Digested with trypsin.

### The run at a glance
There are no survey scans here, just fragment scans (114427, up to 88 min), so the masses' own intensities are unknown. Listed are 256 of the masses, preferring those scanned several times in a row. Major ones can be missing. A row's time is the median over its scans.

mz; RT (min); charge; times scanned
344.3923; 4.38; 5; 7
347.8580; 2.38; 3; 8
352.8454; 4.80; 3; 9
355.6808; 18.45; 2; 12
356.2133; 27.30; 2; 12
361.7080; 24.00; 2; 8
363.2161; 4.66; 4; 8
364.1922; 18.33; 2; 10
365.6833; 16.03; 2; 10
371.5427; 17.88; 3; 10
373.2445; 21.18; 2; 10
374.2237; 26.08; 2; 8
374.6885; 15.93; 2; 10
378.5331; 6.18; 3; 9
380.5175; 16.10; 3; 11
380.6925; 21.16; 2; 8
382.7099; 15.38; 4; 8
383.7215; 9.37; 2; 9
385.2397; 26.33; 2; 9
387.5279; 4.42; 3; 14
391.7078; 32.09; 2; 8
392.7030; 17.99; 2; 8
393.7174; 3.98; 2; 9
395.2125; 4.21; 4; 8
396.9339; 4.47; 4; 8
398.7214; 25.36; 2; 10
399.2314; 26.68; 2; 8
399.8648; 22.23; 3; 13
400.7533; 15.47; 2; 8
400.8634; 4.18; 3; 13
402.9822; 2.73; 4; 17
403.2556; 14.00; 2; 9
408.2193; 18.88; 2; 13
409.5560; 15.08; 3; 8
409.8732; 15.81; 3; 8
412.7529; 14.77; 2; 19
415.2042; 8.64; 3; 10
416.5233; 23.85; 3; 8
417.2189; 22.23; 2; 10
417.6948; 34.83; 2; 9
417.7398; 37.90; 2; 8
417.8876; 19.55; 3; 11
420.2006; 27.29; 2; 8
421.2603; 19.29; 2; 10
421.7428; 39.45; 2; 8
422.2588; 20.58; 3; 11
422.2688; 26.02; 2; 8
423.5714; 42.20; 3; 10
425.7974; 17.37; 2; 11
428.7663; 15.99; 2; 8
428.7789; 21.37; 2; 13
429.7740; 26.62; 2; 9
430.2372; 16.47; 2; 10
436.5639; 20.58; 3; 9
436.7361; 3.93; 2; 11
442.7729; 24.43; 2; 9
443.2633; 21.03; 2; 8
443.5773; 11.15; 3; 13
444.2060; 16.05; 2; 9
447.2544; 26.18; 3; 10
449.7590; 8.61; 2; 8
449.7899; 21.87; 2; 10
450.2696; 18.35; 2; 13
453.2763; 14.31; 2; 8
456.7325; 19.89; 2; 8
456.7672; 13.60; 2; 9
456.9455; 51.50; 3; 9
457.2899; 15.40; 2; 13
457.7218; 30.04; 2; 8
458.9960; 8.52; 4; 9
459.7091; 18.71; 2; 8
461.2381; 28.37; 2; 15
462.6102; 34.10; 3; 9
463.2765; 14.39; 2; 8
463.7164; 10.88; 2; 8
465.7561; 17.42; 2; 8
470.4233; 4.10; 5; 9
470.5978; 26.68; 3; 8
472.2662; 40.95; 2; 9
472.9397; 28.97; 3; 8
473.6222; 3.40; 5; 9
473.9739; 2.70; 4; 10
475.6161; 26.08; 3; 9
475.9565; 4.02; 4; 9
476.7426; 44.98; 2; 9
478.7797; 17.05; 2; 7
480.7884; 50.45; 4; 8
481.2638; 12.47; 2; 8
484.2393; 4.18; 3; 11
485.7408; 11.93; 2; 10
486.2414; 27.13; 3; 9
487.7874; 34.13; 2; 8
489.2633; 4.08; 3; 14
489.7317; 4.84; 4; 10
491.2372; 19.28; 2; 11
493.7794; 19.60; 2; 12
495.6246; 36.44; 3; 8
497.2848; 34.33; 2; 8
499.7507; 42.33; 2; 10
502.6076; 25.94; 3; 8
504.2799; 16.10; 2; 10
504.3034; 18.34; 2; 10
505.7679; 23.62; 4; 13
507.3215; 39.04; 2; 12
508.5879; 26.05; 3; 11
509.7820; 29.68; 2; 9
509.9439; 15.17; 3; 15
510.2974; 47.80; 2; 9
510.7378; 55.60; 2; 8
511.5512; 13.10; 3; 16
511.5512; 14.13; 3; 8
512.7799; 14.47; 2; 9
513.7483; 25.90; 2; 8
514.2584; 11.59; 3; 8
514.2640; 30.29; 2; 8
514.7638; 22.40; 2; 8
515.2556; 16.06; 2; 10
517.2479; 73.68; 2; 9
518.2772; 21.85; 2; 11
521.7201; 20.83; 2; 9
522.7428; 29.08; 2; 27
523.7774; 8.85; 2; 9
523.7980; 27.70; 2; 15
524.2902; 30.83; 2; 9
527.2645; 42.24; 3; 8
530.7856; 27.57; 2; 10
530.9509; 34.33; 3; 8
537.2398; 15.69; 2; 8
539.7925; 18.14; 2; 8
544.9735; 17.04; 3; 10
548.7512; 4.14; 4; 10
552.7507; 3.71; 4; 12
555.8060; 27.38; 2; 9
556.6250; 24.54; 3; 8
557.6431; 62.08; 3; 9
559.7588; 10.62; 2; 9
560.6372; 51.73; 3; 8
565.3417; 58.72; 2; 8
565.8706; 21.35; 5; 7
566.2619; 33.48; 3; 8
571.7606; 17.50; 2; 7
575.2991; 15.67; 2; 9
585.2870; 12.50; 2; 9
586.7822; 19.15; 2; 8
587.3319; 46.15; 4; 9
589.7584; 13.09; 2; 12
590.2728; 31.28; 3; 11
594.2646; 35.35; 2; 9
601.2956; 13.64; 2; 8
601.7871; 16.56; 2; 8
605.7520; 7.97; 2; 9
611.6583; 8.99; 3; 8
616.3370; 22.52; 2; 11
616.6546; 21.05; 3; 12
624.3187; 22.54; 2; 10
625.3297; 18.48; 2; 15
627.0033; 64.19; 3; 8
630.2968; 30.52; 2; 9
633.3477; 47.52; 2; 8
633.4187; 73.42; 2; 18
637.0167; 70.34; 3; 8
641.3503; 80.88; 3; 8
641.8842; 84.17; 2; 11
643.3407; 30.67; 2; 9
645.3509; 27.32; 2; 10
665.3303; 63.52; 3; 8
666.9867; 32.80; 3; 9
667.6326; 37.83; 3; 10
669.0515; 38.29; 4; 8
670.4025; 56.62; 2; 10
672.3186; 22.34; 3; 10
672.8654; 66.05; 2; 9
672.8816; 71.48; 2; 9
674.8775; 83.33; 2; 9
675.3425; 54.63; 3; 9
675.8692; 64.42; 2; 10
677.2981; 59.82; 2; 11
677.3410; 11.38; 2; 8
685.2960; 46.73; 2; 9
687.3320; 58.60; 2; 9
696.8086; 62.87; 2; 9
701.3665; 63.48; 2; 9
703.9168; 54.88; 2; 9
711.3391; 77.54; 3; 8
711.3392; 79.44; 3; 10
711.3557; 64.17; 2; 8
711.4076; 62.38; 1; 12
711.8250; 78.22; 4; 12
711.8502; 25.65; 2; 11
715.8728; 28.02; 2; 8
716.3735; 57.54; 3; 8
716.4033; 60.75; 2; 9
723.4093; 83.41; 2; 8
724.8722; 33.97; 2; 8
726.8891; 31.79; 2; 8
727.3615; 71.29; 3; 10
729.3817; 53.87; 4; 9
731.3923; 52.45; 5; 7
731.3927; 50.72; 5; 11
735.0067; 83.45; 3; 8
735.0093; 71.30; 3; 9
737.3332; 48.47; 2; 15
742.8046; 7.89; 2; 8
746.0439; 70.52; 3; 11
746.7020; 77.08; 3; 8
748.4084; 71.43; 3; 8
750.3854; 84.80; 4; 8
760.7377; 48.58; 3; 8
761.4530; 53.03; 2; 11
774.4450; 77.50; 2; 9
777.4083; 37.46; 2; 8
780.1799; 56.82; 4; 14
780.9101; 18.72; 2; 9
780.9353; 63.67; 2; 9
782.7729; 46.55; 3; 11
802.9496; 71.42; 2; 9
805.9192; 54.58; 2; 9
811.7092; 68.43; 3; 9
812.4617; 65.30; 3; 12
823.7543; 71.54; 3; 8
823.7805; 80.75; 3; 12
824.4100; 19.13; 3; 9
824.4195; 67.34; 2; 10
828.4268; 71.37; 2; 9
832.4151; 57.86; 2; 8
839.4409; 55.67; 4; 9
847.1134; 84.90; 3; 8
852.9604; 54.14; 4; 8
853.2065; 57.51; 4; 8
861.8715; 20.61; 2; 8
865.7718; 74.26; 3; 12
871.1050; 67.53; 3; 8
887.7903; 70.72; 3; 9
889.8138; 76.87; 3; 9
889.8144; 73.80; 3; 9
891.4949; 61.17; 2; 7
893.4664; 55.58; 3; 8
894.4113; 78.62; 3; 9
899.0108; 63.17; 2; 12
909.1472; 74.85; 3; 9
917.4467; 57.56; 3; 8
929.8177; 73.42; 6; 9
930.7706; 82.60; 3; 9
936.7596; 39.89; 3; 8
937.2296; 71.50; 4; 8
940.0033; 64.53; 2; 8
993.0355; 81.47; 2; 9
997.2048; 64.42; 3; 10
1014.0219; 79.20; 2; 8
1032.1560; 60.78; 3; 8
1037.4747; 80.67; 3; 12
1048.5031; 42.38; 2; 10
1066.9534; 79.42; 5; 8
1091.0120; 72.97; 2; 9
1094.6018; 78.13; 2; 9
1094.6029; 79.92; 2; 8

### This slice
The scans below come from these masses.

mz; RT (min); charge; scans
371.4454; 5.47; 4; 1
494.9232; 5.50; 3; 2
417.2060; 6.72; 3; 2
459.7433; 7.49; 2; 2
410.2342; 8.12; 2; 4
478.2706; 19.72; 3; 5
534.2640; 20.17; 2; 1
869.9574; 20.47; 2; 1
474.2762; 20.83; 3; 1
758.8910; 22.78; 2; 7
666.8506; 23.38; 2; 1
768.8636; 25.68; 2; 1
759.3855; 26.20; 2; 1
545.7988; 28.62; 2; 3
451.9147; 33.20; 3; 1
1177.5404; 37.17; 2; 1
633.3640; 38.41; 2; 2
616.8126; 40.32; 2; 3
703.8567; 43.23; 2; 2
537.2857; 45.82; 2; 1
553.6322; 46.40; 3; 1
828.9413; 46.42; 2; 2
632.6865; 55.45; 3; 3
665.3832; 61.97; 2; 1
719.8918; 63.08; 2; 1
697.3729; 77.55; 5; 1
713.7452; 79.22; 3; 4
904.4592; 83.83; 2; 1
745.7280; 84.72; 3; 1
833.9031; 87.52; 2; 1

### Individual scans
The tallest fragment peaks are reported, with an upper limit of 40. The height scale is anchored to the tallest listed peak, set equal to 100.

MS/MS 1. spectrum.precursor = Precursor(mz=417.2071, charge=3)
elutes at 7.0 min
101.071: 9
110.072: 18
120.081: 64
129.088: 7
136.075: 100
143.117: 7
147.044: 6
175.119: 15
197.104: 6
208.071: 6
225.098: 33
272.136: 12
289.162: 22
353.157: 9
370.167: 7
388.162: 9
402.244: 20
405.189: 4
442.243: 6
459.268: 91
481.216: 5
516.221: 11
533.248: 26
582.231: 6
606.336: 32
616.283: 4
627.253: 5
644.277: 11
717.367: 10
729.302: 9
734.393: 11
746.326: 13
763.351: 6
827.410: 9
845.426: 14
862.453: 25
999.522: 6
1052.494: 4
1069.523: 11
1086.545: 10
Marked peaks: y1 +R = 175.119, y2 +N = 289.162, y3 +L = 402.244, y4 +G = 459.268, y5 +F = 606.336, y6 +Q = 734.393, y7 +Q = 862.453, y8 +H = 999.522, y9 +S = 1086.545, b3 +YSH = 388.162, b4 +Q = 516.221, b5 +Q = 644.277, y2-NH3 = 272.136, y4-NH3 = 442.243, y6-NH3 = 717.367, y7-NH3 = 845.426, y9-NH3 = 1069.523, b5-NH3 = 627.253, a5 = 616.283, int(SH-CO) = 197.104, int(SH) = 225.098, int(SHQ) = 353.157, int(SHQQ) = 481.216, Imm-Q = 101.071, Imm-H = 110.072, Imm-F = 120.081, Imm-Y = 136.075
Best candidate: YSHQQFGLNR, 99%

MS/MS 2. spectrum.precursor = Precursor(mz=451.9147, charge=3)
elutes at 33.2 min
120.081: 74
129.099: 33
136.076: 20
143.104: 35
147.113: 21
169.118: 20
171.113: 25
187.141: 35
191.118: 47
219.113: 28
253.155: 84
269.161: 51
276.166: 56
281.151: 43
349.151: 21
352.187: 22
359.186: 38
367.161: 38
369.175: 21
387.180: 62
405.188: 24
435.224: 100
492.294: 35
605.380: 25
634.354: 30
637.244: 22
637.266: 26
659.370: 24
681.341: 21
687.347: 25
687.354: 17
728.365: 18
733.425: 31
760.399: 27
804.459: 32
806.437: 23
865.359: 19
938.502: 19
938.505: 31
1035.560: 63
Marked peaks: y2 +TR = 276.166, y6 = 728.365, y8 +PL = 938.505, y9 +P = 1035.560, b2 +AF = 219.113, a2 = 191.118, Imm-F = 120.081
Best candidate: AFVPPLHISDTR picked at isotope +1, 60%

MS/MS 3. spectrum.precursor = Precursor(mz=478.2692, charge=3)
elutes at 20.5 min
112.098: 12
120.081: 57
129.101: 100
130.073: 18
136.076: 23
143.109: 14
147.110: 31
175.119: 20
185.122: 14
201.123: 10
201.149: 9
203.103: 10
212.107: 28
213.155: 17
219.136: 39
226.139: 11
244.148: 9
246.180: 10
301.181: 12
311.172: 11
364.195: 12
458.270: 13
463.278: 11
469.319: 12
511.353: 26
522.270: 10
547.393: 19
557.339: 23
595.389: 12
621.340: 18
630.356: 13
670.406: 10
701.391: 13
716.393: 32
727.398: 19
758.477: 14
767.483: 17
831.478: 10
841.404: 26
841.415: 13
Marked peaks: y1 +R = 175.119, b2 +VT = 201.123, b10 2+ = 522.270, y2-NH3 2+ = 130.073, y4-H2O = 458.270, y6-NH3 = 716.393
Best candidate: VTGEGRVKESITR picked at isotope +1, 40%

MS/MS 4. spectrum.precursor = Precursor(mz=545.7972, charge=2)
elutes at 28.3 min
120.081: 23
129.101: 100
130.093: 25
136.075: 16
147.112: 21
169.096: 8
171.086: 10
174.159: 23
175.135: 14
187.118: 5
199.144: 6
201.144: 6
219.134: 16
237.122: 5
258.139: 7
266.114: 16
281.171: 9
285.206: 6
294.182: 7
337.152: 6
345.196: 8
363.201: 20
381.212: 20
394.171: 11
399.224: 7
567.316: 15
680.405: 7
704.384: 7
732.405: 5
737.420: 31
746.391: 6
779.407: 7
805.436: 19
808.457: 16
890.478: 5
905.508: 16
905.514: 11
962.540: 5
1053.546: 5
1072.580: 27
Marked peaks: y1 +K = 147.112, y2 +F = 294.182, y3 +S = 381.212, y5 +SV = 567.316, y6 +L = 680.405, y7 +G = 737.420, y8 +A = 808.457, y9 +P = 905.508, y10 +G = 962.540, y1-H2O = 129.101, y3-H2O = 363.201, b3-NH3 = 266.114, b4-NH3 = 337.152, b5-NH3 = 394.171, b9-H2O = 779.407, Imm-F = 120.081
Best candidate: QGPAGLSVSFK, 99%

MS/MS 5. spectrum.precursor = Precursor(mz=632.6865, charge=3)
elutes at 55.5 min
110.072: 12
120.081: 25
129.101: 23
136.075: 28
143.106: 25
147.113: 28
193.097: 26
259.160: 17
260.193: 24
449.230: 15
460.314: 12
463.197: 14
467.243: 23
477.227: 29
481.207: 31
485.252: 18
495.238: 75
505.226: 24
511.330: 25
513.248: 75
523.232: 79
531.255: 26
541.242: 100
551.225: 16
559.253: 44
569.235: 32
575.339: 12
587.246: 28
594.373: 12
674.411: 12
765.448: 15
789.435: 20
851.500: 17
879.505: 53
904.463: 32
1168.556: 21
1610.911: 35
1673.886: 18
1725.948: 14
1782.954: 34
Marked peaks: y1 +K = 147.113, y2 +I = 260.193, y4 +SI = 460.314, y5 +D = 575.339, y6 +V = 674.411, y7 +D = 789.435, y8 +D = 904.463, y14 = 1610.911, y15 +D = 1725.948, y16 +G = 1782.954, b8 = 879.505, y1-H2O = 129.101
Best candidate: LGDIRPLNIDDVDSIIK, 99%

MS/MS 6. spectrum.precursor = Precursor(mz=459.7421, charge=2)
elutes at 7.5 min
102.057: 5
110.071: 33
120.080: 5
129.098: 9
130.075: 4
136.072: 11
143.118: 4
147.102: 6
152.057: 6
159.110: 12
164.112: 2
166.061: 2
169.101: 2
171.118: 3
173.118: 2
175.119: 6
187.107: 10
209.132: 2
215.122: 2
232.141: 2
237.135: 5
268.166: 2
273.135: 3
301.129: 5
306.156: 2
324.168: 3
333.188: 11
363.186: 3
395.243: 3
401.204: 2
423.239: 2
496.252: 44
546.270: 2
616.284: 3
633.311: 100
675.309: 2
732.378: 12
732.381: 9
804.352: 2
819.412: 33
Marked peaks: y1 +R = 175.119, y2 +G = 232.141, y3 +T = 333.188, y4 +Y = 496.252, y5 +H = 633.311, y6 +V = 732.378, y7 +S = 819.412, b2 +VS = 187.107, b4 +VH = 423.239, y5-NH3 = 616.284, y7-H2O 2+ = 401.204, b3-H2O = 268.166, a4 = 395.243, int(VH) = 237.135, int(HY-CO) = 273.135, int(HY) = 301.129, int(SVH-H2O) = 306.156, int(SVH) = 324.168, Imm-H = 110.071
Best candidate: VSVHYTGR, 99%

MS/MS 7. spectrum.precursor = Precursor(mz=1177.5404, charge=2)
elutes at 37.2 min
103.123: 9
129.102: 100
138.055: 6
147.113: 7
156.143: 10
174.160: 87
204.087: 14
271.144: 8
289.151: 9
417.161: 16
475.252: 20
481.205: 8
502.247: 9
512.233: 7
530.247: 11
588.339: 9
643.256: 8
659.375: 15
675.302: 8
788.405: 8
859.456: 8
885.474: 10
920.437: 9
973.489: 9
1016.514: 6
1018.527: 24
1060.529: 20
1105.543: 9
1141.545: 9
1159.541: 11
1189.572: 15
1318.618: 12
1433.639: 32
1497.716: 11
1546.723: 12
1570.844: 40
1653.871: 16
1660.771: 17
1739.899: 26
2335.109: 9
Marked peaks: y1 +K = 147.113, y4 +EQA = 475.252, y5 +I = 588.339, y6 +A = 659.375, y8 +AE = 859.456, y9 +N = 973.489, y10 +S = 1060.529, y11 +E = 1189.572, y12 +E = 1318.618, y13 +D = 1433.639, y14 +L = 1546.723, y15 +N = 1660.771, b4 = 417.161, b5 +L = 530.247, b8 +YNL = 920.437, y1-H2O = 129.102, b5-H2O = 512.233, b6-H2O = 675.302
Best candidate: TAEDLYNLDEESNAEAIEQAK picked at isotope +1, 99%

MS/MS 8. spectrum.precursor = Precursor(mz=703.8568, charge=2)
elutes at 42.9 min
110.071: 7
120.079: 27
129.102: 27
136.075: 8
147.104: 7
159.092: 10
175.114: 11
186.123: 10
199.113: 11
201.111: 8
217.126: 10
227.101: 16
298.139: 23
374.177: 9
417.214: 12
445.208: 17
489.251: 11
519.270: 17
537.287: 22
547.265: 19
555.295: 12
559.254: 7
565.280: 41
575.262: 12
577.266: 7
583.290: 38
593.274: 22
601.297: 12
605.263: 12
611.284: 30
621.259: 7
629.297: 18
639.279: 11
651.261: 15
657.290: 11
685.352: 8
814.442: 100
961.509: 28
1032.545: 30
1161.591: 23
Marked peaks: y7 = 814.442, y8 +F = 961.509, y9 +A = 1032.545, y10 +E = 1161.591, b4 = 445.208, a4 = 417.214, int(PEA) = 298.139, Imm-F = 120.079
Best candidate: FPEAFPTVQVDR picked at isotope +1, 85%

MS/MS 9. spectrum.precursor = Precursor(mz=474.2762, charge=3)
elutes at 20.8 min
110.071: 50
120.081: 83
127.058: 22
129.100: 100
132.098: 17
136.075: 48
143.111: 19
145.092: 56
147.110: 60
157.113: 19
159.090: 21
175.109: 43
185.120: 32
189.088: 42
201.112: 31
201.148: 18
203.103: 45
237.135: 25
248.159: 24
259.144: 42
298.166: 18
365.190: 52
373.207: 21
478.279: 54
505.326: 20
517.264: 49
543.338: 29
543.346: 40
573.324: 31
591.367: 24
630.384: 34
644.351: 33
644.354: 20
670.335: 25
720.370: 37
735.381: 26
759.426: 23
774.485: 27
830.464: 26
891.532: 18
Marked peaks: y1 +K = 147.110, y5 = 543.346, y6 +S = 630.384, y7 +E = 759.426, y8 +A = 830.464, b2 +VH = 237.135, b3 +Q = 365.190, b4 +L = 478.279, b5 +L = 591.367, Imm-H = 110.071
Best candidate: VHQLLAESPSLVK, 99%

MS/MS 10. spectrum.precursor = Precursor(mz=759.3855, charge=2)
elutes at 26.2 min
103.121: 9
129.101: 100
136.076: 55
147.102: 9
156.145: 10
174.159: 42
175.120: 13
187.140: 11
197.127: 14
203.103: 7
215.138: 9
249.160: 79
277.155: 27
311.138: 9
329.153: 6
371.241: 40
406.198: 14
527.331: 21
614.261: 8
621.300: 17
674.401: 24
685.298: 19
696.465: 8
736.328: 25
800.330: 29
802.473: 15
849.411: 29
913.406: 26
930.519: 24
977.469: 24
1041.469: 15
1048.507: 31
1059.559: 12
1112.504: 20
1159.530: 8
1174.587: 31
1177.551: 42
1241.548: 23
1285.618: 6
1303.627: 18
Marked peaks: y1 +R = 175.120, y3 +PV = 371.241, y5 +GV = 527.331, y6 +F = 674.401, y8 +QQ = 930.519, y9 +E = 1059.559, y10 +N[+0.9840] = 1174.587, y11 +E = 1303.627, b2 +LT = 215.138, y11-H2O = 1285.618, b2-H2O = 197.127
Best candidate: LTEN[+0.9840]EQQFGVPVR, 99%

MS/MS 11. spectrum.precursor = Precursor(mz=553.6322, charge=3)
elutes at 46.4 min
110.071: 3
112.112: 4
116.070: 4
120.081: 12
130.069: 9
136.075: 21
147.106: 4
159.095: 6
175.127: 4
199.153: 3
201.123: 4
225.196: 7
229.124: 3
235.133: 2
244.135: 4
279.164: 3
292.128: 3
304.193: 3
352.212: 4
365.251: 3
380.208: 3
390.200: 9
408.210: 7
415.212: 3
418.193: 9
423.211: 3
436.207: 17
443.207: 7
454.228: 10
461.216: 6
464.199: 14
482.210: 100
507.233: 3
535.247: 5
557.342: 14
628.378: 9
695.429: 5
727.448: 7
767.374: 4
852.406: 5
Marked peaks: y5 = 557.342, y6 +A = 628.378, y7 +V = 727.448, b2 +YQ = 292.128, b6 = 767.374, Imm-F = 120.081, Imm-Y = 136.075
Best candidate: YQVTQFYVAPTALR picked at isotope +2, 85%

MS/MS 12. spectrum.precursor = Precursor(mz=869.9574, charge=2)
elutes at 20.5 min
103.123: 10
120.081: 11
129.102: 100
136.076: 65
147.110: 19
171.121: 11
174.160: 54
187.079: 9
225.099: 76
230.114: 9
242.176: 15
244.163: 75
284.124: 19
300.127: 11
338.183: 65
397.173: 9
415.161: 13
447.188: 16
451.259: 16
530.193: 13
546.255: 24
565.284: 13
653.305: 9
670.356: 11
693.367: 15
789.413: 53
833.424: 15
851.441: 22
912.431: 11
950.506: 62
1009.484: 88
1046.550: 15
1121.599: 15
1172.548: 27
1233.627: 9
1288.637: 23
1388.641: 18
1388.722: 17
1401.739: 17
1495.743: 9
Marked peaks: y1 +K = 147.110, y2 +P = 244.163, y7 = 789.413, y10 +SAV = 1046.550, y12 +NQ = 1288.637, y13 +I = 1401.739, b2 +SH = 225.099, b3 +I = 338.183, b4 +I = 451.259, b6 +NQ = 693.367, b8 +SA = 851.441, b9 +V = 950.506, b12 +PAD = 1233.627, b14 +YV = 1495.743, y1-H2O = 129.102, b8-H2O = 833.424, int(PAD) = 284.124, int(PADY) = 447.188, int(PADYV) = 546.255, Imm-Y = 136.076
Best candidate: SHIINQSAVPADYVPK, 99%

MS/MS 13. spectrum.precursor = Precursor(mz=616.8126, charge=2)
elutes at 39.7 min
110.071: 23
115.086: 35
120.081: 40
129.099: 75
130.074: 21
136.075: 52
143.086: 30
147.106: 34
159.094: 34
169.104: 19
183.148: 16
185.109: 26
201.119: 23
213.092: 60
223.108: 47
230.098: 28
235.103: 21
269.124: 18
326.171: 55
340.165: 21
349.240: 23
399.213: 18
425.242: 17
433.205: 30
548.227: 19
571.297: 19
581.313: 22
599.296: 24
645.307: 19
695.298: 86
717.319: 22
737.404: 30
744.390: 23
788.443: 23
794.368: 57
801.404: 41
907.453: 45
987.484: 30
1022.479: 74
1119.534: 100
Marked peaks: y4 = 433.205, y5 +D = 548.227, y6 +F = 695.298, y7 +V = 794.368, y8 +L = 907.453, y9 +D = 1022.479, y10 +P = 1119.534, b3 +IPD = 326.171, a2 = 183.148, int(PDLV) = 425.242, Imm-F = 120.081
Best candidate: IPDLVFDGNDK, 99%

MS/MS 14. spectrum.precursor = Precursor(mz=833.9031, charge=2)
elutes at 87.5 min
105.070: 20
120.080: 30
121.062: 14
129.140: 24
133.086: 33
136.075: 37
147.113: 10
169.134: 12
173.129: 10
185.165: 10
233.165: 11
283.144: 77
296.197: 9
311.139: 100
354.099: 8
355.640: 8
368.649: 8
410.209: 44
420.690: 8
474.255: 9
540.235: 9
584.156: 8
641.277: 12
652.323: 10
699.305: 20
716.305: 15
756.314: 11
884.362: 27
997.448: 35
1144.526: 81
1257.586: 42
Marked peaks: y1 +K = 147.113, y4 +DYD = 540.235, y5 +T = 641.277, y7 +EN = 884.362, y8 +L = 997.448, y9 +F = 1144.526, y10 +I = 1257.586, b2 +FY = 311.139, b3 +V = 410.209, a2 = 283.144, Imm-F = 120.080, Imm-Y = 136.075
Best candidate: FYVIFLENTDYDK, 99%

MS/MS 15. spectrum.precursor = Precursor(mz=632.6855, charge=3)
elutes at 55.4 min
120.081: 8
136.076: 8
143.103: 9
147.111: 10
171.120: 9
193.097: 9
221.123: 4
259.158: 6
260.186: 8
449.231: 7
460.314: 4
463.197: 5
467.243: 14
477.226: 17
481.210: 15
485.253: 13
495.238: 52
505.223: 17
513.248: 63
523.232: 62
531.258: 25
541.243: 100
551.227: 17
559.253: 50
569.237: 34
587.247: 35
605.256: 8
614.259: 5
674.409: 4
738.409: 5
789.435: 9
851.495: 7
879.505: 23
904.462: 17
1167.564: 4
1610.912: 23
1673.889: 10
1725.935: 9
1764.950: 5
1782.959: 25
The same precursor as scan 5 and at about the same time. Recurring here: that scan's y1, y4, y6, y7, y8, y14, y15 and y16.
Marked peaks: y1 +K = 147.111, y4 +SII = 460.314, y6 +VD = 674.409, y7 +D = 789.435, y8 +D = 904.462, y14 = 1610.912, y15 +D = 1725.935, y16 +G = 1782.959, b8 = 879.505, y16-H2O = 1764.950
Best candidate: LGDIRPLNIDDVDSIIK, 99%

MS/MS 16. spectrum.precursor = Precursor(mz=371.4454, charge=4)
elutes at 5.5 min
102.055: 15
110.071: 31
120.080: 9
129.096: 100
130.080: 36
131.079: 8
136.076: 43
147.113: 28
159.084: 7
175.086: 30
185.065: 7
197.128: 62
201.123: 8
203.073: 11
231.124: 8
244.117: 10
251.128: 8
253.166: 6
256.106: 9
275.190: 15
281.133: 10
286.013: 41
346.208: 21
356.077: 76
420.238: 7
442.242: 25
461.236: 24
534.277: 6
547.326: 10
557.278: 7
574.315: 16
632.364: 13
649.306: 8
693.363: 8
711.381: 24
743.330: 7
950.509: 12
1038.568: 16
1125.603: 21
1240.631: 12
Marked peaks: y1 +K = 147.113, y4 +AGA = 346.208, y5 +D = 461.236, y5 2+ = 231.124, y6 +I = 574.315, y7 +H = 711.381, y8 2+ +K = 420.238, y10 +AQ = 1038.568, y11 +S = 1125.603, y12 +D = 1240.631, y2-NH3 = 201.123, y7-H2O = 693.363, y9-NH3 = 950.509, a1 = 102.055, Imm-H = 110.071
Best candidate: ELDSAQKHIDAGAK, 80% or ELDSAQKHLDAGAK, 20%
These differ only by I and L, which have the same mass.

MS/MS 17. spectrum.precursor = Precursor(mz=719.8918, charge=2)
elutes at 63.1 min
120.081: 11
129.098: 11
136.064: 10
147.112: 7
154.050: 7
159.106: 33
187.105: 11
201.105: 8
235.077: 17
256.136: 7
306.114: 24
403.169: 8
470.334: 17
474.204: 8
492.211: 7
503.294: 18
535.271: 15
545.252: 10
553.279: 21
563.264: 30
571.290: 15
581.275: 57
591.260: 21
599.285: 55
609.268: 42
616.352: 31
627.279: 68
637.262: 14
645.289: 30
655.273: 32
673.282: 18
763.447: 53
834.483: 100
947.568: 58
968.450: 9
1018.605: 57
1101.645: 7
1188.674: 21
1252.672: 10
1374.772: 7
Marked peaks: y5 = 503.294, y7 +FL = 763.447, y8 +A = 834.483, y9 +L = 947.568, y10 +A = 1018.605, y12 +SM[+15.9949] = 1252.672, b5 = 492.211, y11-CH4SO = 1101.645, y12-CH4SO = 1188.674, b5-H2O = 474.204, int(SM[+15.9949]A) = 306.114, Imm-F = 120.081
Best candidate: SVSM[+15.9949]ALAFLSLGAR, 90%

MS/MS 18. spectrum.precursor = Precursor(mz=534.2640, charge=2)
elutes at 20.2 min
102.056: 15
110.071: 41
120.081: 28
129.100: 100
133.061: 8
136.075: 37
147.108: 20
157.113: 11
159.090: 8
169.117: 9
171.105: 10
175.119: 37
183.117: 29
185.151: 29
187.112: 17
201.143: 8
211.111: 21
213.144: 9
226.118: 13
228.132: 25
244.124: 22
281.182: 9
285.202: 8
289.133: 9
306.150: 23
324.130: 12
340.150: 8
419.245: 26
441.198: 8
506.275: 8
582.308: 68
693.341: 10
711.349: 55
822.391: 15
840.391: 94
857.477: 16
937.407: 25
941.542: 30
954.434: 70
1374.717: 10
Marked peaks: y1 +R = 175.119, y3 +LM = 419.245, y4 +Y = 582.308, y5 +E = 711.349, y6 +E = 840.391, y7 +N = 954.434, b2 +LN = 228.132, y2-NH3 = 289.133, y5-H2O = 693.341, y7-NH3 = 937.407, b3-NH3 = 340.150, Imm-E = 102.056, Imm-Y = 136.075
Best candidate: LNEEYLMR, 99%

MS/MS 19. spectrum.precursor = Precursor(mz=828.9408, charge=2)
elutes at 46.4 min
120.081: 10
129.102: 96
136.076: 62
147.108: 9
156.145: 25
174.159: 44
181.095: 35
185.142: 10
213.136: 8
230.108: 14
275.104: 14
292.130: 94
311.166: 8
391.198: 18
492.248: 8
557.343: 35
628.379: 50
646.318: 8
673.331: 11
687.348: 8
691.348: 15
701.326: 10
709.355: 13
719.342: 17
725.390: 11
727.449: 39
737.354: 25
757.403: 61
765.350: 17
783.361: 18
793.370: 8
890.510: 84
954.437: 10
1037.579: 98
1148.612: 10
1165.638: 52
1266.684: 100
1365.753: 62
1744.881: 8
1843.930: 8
Marked peaks: y5 = 557.343, y6 +A = 628.379, y7 +V = 727.449, y8 +Y = 890.510, y9 +F = 1037.579, y10 +Q = 1165.638, y11 +T = 1266.684, y12 +V = 1365.753, b2 +YQ = 292.130, b3 +V = 391.198, b4 +T = 492.248, y10-NH3 = 1148.612, b2-NH3 = 275.104, Imm-F = 120.081, Imm-Y = 136.076
Best candidate: YQVTQFYVAPTALR, 99%

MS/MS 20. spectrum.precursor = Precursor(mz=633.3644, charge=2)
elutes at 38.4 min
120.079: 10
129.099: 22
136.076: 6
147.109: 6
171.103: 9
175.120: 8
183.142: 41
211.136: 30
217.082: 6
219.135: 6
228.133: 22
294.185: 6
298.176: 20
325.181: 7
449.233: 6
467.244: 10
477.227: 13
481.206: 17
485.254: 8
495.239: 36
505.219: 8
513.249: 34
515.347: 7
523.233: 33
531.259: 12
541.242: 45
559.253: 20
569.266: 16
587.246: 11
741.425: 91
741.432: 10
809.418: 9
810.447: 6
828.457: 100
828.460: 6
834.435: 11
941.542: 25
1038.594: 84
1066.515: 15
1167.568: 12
Marked peaks: y1 +R = 175.120, y6 = 741.425, y7 +S = 828.457, y8 +L = 941.542, y9 +P = 1038.594, b2 +LN = 228.133, y7-H2O = 810.447, int(PLS) = 298.176
Best candidate: LNPLSPEIINR, 99%

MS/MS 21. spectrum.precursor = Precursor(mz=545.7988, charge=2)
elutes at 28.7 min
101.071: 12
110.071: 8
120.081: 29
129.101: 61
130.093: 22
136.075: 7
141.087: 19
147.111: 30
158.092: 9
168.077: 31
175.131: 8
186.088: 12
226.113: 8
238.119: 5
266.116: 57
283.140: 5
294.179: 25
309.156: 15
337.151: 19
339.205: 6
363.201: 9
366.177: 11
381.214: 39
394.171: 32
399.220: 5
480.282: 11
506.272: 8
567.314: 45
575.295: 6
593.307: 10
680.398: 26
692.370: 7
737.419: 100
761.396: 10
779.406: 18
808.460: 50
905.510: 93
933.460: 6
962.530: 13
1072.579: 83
The same precursor as scan 4 and at about the same time. Recurring here: that scan's y2, y3, y5, y6, y7, y8, y9 and y10.
Marked peaks: y1 +K = 147.111, y2 +F = 294.179, y3 +S = 381.214, y4 +V = 480.282, y5 +S = 567.314, y6 +L = 680.398, y7 +G = 737.419, y8 +A = 808.460, y9 +P = 905.510, y10 +G = 962.530, b2 +QG = 186.088, b3 +P = 283.140, y1-H2O = 129.101, y3-H2O = 363.201, b2-H2O = 168.077, b3-NH3 = 266.116, b4-NH3 = 337.151, b5-NH3 = 394.171, b6-H2O = 506.272, b7-H2O = 593.307, b8-H2O = 692.370, b9-H2O = 779.406, a1 = 101.071, a2 = 158.092, int(PAGL) = 339.205, Imm-F = 120.081
Best candidate: QGPAGLSVSFK, 99%

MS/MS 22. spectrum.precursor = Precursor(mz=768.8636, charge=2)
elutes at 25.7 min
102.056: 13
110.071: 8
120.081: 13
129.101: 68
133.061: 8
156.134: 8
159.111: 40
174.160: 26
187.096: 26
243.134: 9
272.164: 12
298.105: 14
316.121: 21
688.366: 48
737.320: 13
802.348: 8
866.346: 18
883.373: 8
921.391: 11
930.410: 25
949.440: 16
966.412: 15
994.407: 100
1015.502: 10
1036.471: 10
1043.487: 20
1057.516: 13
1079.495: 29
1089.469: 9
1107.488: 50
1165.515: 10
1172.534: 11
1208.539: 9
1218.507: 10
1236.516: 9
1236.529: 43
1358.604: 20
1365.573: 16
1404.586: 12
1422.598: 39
Marked peaks: y1 +N = 133.061, b10 = 1057.516, Imm-E = 102.056, Imm-F = 120.081
Best candidate: KLNGEDVTAEFEAN, 60%

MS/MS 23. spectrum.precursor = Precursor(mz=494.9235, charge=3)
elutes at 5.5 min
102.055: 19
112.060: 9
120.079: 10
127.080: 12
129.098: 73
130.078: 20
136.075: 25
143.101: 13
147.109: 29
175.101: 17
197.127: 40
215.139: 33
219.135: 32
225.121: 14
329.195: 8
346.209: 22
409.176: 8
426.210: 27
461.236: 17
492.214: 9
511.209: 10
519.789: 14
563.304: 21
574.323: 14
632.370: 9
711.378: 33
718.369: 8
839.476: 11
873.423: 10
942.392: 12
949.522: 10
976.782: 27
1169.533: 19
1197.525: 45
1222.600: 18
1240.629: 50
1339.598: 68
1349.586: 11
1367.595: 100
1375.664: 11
Marked peaks: y4 = 346.209, y5 +D = 461.236, y6 +I = 574.323, y7 +H = 711.378, y8 +K = 839.476, y10 2+ +AQ = 519.789, y11 2+ +S = 563.304, y12 +D = 1240.629, y9-H2O = 949.522, b2-H2O = 225.121, a1 = 102.055, a2 = 215.139
Best candidate: ELDSAQKHIDAGAK, 80% or ELDSAQKHLDAGAK, 20%
These differ only by I and L, which have the same mass.

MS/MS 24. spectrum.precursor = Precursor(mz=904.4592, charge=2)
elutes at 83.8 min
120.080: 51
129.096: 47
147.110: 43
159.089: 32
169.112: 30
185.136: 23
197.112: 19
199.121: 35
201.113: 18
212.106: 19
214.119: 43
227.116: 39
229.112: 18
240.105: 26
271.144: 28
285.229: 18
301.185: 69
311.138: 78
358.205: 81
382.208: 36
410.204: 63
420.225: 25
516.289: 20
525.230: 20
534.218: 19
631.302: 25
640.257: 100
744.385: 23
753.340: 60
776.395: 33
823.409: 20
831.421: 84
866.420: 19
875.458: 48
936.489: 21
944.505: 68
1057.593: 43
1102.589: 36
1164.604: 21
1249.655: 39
Marked peaks: y3 +SWK = 420.225, y6 +EQV = 776.395, y7 +V = 875.458, y9 +NI = 1102.589, y10 +F = 1249.655, Imm-F = 120.080, Imm-W = 159.089
Best candidate: LN[+0.9840]GSWFNIVEQVSWK, 75% or LNGSWFNIVEQVSWK picked at isotope +1, 10%
A deamidated peptide is hard to tell from a heavier isotope of the unmodified one.

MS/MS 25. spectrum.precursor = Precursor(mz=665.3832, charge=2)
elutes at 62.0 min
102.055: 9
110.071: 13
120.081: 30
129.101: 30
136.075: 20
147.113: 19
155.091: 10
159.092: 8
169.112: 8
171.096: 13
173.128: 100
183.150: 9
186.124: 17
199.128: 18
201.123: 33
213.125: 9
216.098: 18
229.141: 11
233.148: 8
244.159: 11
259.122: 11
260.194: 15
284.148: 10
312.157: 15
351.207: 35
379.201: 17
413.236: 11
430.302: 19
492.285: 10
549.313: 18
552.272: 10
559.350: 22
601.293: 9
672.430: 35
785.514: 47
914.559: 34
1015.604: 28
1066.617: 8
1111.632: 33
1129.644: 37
Marked peaks: y1 +K = 147.113, y2 +L = 260.194, y4 +GL = 430.302, y5 +E = 559.350, y6 +I = 672.430, y7 +I = 785.514, y8 +E = 914.559, y9 +T = 1015.604, y10 +N = 1129.644, b2 +SL = 201.123, y1-H2O = 129.101, y10-H2O = 1111.632, a2 = 173.128, int(NT) = 216.098, int(IIEG) = 413.236, Imm-E = 102.055
Best candidate: SLNTEIIEGLLK, 99%

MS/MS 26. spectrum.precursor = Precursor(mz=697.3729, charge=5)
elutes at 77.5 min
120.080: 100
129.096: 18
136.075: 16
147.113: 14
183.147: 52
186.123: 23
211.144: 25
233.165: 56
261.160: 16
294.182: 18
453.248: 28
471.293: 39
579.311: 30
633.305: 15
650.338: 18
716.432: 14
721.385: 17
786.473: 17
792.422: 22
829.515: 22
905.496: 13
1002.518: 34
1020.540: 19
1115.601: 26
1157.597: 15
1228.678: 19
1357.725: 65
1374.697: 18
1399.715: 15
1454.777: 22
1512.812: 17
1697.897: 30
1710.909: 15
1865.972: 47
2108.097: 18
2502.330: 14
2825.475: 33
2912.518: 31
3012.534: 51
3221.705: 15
Marked peaks: y1 +K = 147.113, y2 +F = 294.182, y5 +GVE = 579.311, y6 +A = 650.338, y7 +A = 721.385, y8 +A = 792.422, y9 +L = 905.496, y10 +D = 1020.540, y11 +H = 1157.597, y13 +IE = 1399.715, y14 +L = 1512.812, y16 +NA = 1697.897, y18 +PA = 1865.972, y20 +LE = 2108.097, y28 = 3012.534, b2 +FL = 261.160, b4 +PI = 471.293, y10-H2O = 1002.518, b12-H2O = 1357.725, a2 = 233.165, int(LP-CO) = 183.147, int(LP) = 211.144, Imm-F = 120.080
Best candidate: FLPIVSPFHSHLLEPANALIEHDLAAAGVEFK, 99%

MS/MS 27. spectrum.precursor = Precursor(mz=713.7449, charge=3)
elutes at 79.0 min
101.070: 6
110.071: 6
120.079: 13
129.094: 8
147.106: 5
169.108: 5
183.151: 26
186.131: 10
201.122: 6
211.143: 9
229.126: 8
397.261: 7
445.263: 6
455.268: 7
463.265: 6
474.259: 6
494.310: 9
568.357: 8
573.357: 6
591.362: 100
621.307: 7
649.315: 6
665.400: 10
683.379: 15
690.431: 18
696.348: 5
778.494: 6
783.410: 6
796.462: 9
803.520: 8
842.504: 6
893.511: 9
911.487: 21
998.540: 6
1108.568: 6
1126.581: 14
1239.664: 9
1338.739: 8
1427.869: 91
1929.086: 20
Marked peaks: y3 +HLK = 397.261, y4 +P = 494.310, y5 +P = 591.362, y6 +V = 690.431, y7 +L = 803.520, y17 = 1929.086, b2 +PI = 211.143, b6 = 665.400, b7 +L = 778.494, b8 +D = 893.511, a2 = 183.151, int(IPPF) = 455.268, int(PPFLLD) = 683.379, Imm-Q = 101.070, Imm-H = 110.071, Imm-F = 120.079
Best candidate: PIPPFLLDLDSQLVPPHLK, 99%

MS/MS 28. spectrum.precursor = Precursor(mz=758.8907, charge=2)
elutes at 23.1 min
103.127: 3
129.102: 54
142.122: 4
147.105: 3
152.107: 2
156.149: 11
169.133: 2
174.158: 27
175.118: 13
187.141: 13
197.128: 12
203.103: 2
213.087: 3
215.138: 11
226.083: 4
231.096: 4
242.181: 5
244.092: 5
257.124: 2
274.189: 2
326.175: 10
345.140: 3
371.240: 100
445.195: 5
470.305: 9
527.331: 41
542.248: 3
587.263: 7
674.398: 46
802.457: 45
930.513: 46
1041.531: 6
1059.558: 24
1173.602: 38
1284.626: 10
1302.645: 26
Relative to scan 10, this peptide measures about 0.99 Da lighter. Shared peaks include that scan's b2, y1, y3, y5, y6, y8 and y9. Moved by the same mass: scan 10's y10 to 1173.602, y11 to 1302.645.
Marked peaks: y1 +R = 175.118, y2 +V = 274.189, y3 +P = 371.240, y4 +V = 470.305, y5 +G = 527.331, y6 +F = 674.398, y7 +Q = 802.457, y8 +Q = 930.513, y9 +E = 1059.558, y10 +N = 1173.602, y11 +E = 1302.645, b2 +LT = 215.138, b5 +ENE = 587.263, y11-H2O = 1284.626, b2-H2O = 197.128, b3-H2O = 326.175, int(TE-CO) = 203.103, int(TE-H2O) = 213.087, int(EN-H2O) = 226.083, int(TE) = 231.096, int(EN) = 244.092, int(QQ) = 257.124, int(TEN) = 345.140
Best candidate: LTENEQQFGVPVR, 99%

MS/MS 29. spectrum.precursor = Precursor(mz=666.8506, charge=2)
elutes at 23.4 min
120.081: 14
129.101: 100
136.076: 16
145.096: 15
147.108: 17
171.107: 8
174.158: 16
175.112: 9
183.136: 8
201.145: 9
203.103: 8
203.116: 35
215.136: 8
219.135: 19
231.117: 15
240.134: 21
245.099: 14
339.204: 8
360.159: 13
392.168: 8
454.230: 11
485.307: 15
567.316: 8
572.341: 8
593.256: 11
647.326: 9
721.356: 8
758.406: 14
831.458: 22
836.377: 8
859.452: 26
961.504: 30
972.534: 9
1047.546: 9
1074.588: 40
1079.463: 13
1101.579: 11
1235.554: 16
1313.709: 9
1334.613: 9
Marked peaks: y5 = 485.307, y6 +S = 572.341, y8 +GE = 758.406, y9 +T = 859.452, y10 +I = 972.534, y11 +E = 1101.579, b2 +MV = 231.117, b3 +E = 360.159, y1-H2O = 129.101
Best candidate: MVEITGESPGALK picked at isotope +1, 99%

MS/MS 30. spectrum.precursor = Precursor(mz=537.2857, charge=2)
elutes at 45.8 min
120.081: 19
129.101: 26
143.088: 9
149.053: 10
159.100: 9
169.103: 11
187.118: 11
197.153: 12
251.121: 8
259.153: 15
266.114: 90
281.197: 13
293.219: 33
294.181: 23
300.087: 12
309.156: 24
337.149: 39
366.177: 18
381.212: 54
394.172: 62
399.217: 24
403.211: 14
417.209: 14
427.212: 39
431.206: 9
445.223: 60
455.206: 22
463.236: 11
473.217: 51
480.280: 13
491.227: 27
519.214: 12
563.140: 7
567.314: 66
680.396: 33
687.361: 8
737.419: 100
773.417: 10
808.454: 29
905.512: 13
Compared with scan 4, this peptide measures about 17.02 Da lighter. The peaks in common include that scan's y2, y3, y5, y6, y7, y8 and y9.
Marked peaks: y2 +FK = 294.181, y3 +S = 381.212, y4 +V = 480.280, y5 +S = 567.314, y6 +L = 680.396, y7 +G = 737.419, y8 +A = 808.454, y9 +P = 905.512, b3 +[-17.0265]-QGP = 266.114, b4 +A = 337.149, b5 +G = 394.172, y1-H2O = 129.101, a4 = 309.156, a5 = 366.177, Imm-F = 120.081
Best candidate: [-17.0265]-QGPAGLSVSFK, 99%

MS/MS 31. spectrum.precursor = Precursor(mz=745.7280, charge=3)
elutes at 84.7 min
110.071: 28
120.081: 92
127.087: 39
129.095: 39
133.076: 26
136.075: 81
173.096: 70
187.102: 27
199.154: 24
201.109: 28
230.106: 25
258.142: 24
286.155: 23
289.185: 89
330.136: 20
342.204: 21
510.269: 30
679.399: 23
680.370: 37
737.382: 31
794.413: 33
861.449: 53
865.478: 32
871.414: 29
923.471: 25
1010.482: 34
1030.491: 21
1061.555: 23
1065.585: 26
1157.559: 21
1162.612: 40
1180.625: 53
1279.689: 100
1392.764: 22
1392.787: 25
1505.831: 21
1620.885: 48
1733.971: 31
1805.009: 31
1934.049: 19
Marked peaks: y7 = 737.382, y8 +K = 865.478, y10 +SI = 1065.585, y11 +D = 1180.625, y12 +V = 1279.689, y13 +I = 1392.764, y15 +DL = 1620.885, y16 +L = 1733.971, y17 +A = 1805.009, y18 +E = 1934.049, y11-H2O = 1162.612, int(LDL) = 342.204, Imm-Y = 136.075
Best candidate: TAEEALDLIVDSIKLAGYEGK, 99%

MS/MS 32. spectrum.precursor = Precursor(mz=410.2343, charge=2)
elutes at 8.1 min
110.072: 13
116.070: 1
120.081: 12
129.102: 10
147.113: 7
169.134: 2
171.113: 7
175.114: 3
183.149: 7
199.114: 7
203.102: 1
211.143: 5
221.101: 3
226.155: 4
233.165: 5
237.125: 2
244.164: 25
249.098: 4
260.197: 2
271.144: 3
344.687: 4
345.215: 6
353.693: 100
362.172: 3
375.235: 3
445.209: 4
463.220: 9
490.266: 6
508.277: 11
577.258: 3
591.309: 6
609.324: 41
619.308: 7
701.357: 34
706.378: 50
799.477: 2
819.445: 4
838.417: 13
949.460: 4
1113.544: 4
Marked peaks: y1 +K = 147.113, y2 +P = 244.164, y3 +T = 345.215, y4 +Y = 508.277, y5 +T = 609.324, y6 +P = 706.378, y6 2+ = 353.693, b2 +LP = 211.143, y1-H2O = 129.102, y2-H2O = 226.155, y4-H2O = 490.266, y5-H2O = 591.309, y6-H2O 2+ = 344.687, a2 = 183.149, int(PTY) = 362.172, int(PTYT) = 463.220
Best candidate: LPTYTPK, 99%

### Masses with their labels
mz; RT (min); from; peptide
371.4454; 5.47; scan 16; ELDSAQKHIDAGAK (I or L uncertain)
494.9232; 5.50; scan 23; ELDSAQKHIDAGAK (I or L uncertain)
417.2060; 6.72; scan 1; YSHQQFGLNR
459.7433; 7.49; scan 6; VSVHYTGR
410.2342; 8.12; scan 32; LPTYTPK
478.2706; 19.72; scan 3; VTGEGRVKESITR picked at isotope +1 (only a guess)
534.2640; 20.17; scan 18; LNEEYLMR
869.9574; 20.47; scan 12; SHIINQSAVPADYVPK
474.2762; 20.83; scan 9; VHQLLAESPSLVK
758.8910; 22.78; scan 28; LTENEQQFGVPVR
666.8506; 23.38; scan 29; MVEITGESPGALK picked at isotope +1
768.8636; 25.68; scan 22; KLNGEDVTAEFEAN (uncertain)
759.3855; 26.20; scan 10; LTEN[+0.9840]EQQFGVPVR
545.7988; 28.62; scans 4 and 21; QGPAGLSVSFK
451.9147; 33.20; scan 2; AFVPPLHISDTR picked at isotope +1 (uncertain)
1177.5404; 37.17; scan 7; TAEDLYNLDEESNAEAIEQAK picked at isotope +1
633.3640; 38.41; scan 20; LNPLSPEIINR
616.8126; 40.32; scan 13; IPDLVFDGNDK
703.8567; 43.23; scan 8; FPEAFPTVQVDR picked at isotope +1
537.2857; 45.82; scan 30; [-17.0265]-QGPAGLSVSFK
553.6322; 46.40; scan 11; YQVTQFYVAPTALR picked at isotope +2
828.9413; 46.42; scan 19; YQVTQFYVAPTALR
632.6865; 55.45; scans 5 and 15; LGDIRPLNIDDVDSIIK
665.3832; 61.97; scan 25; SLNTEIIEGLLK
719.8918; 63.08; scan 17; SVSM[+15.9949]ALAFLSLGAR
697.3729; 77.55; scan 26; FLPIVSPFHSHLLEPANALIEHDLAAAGVEFK
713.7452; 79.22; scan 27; PIPPFLLDLDSQLVPPHLK
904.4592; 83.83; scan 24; LN[+0.9840]GSWFNIVEQVSWK (uncertain)
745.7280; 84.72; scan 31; TAEEALDLIVDSIKLAGYEGK
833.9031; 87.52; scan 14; FYVIFLENTDYDK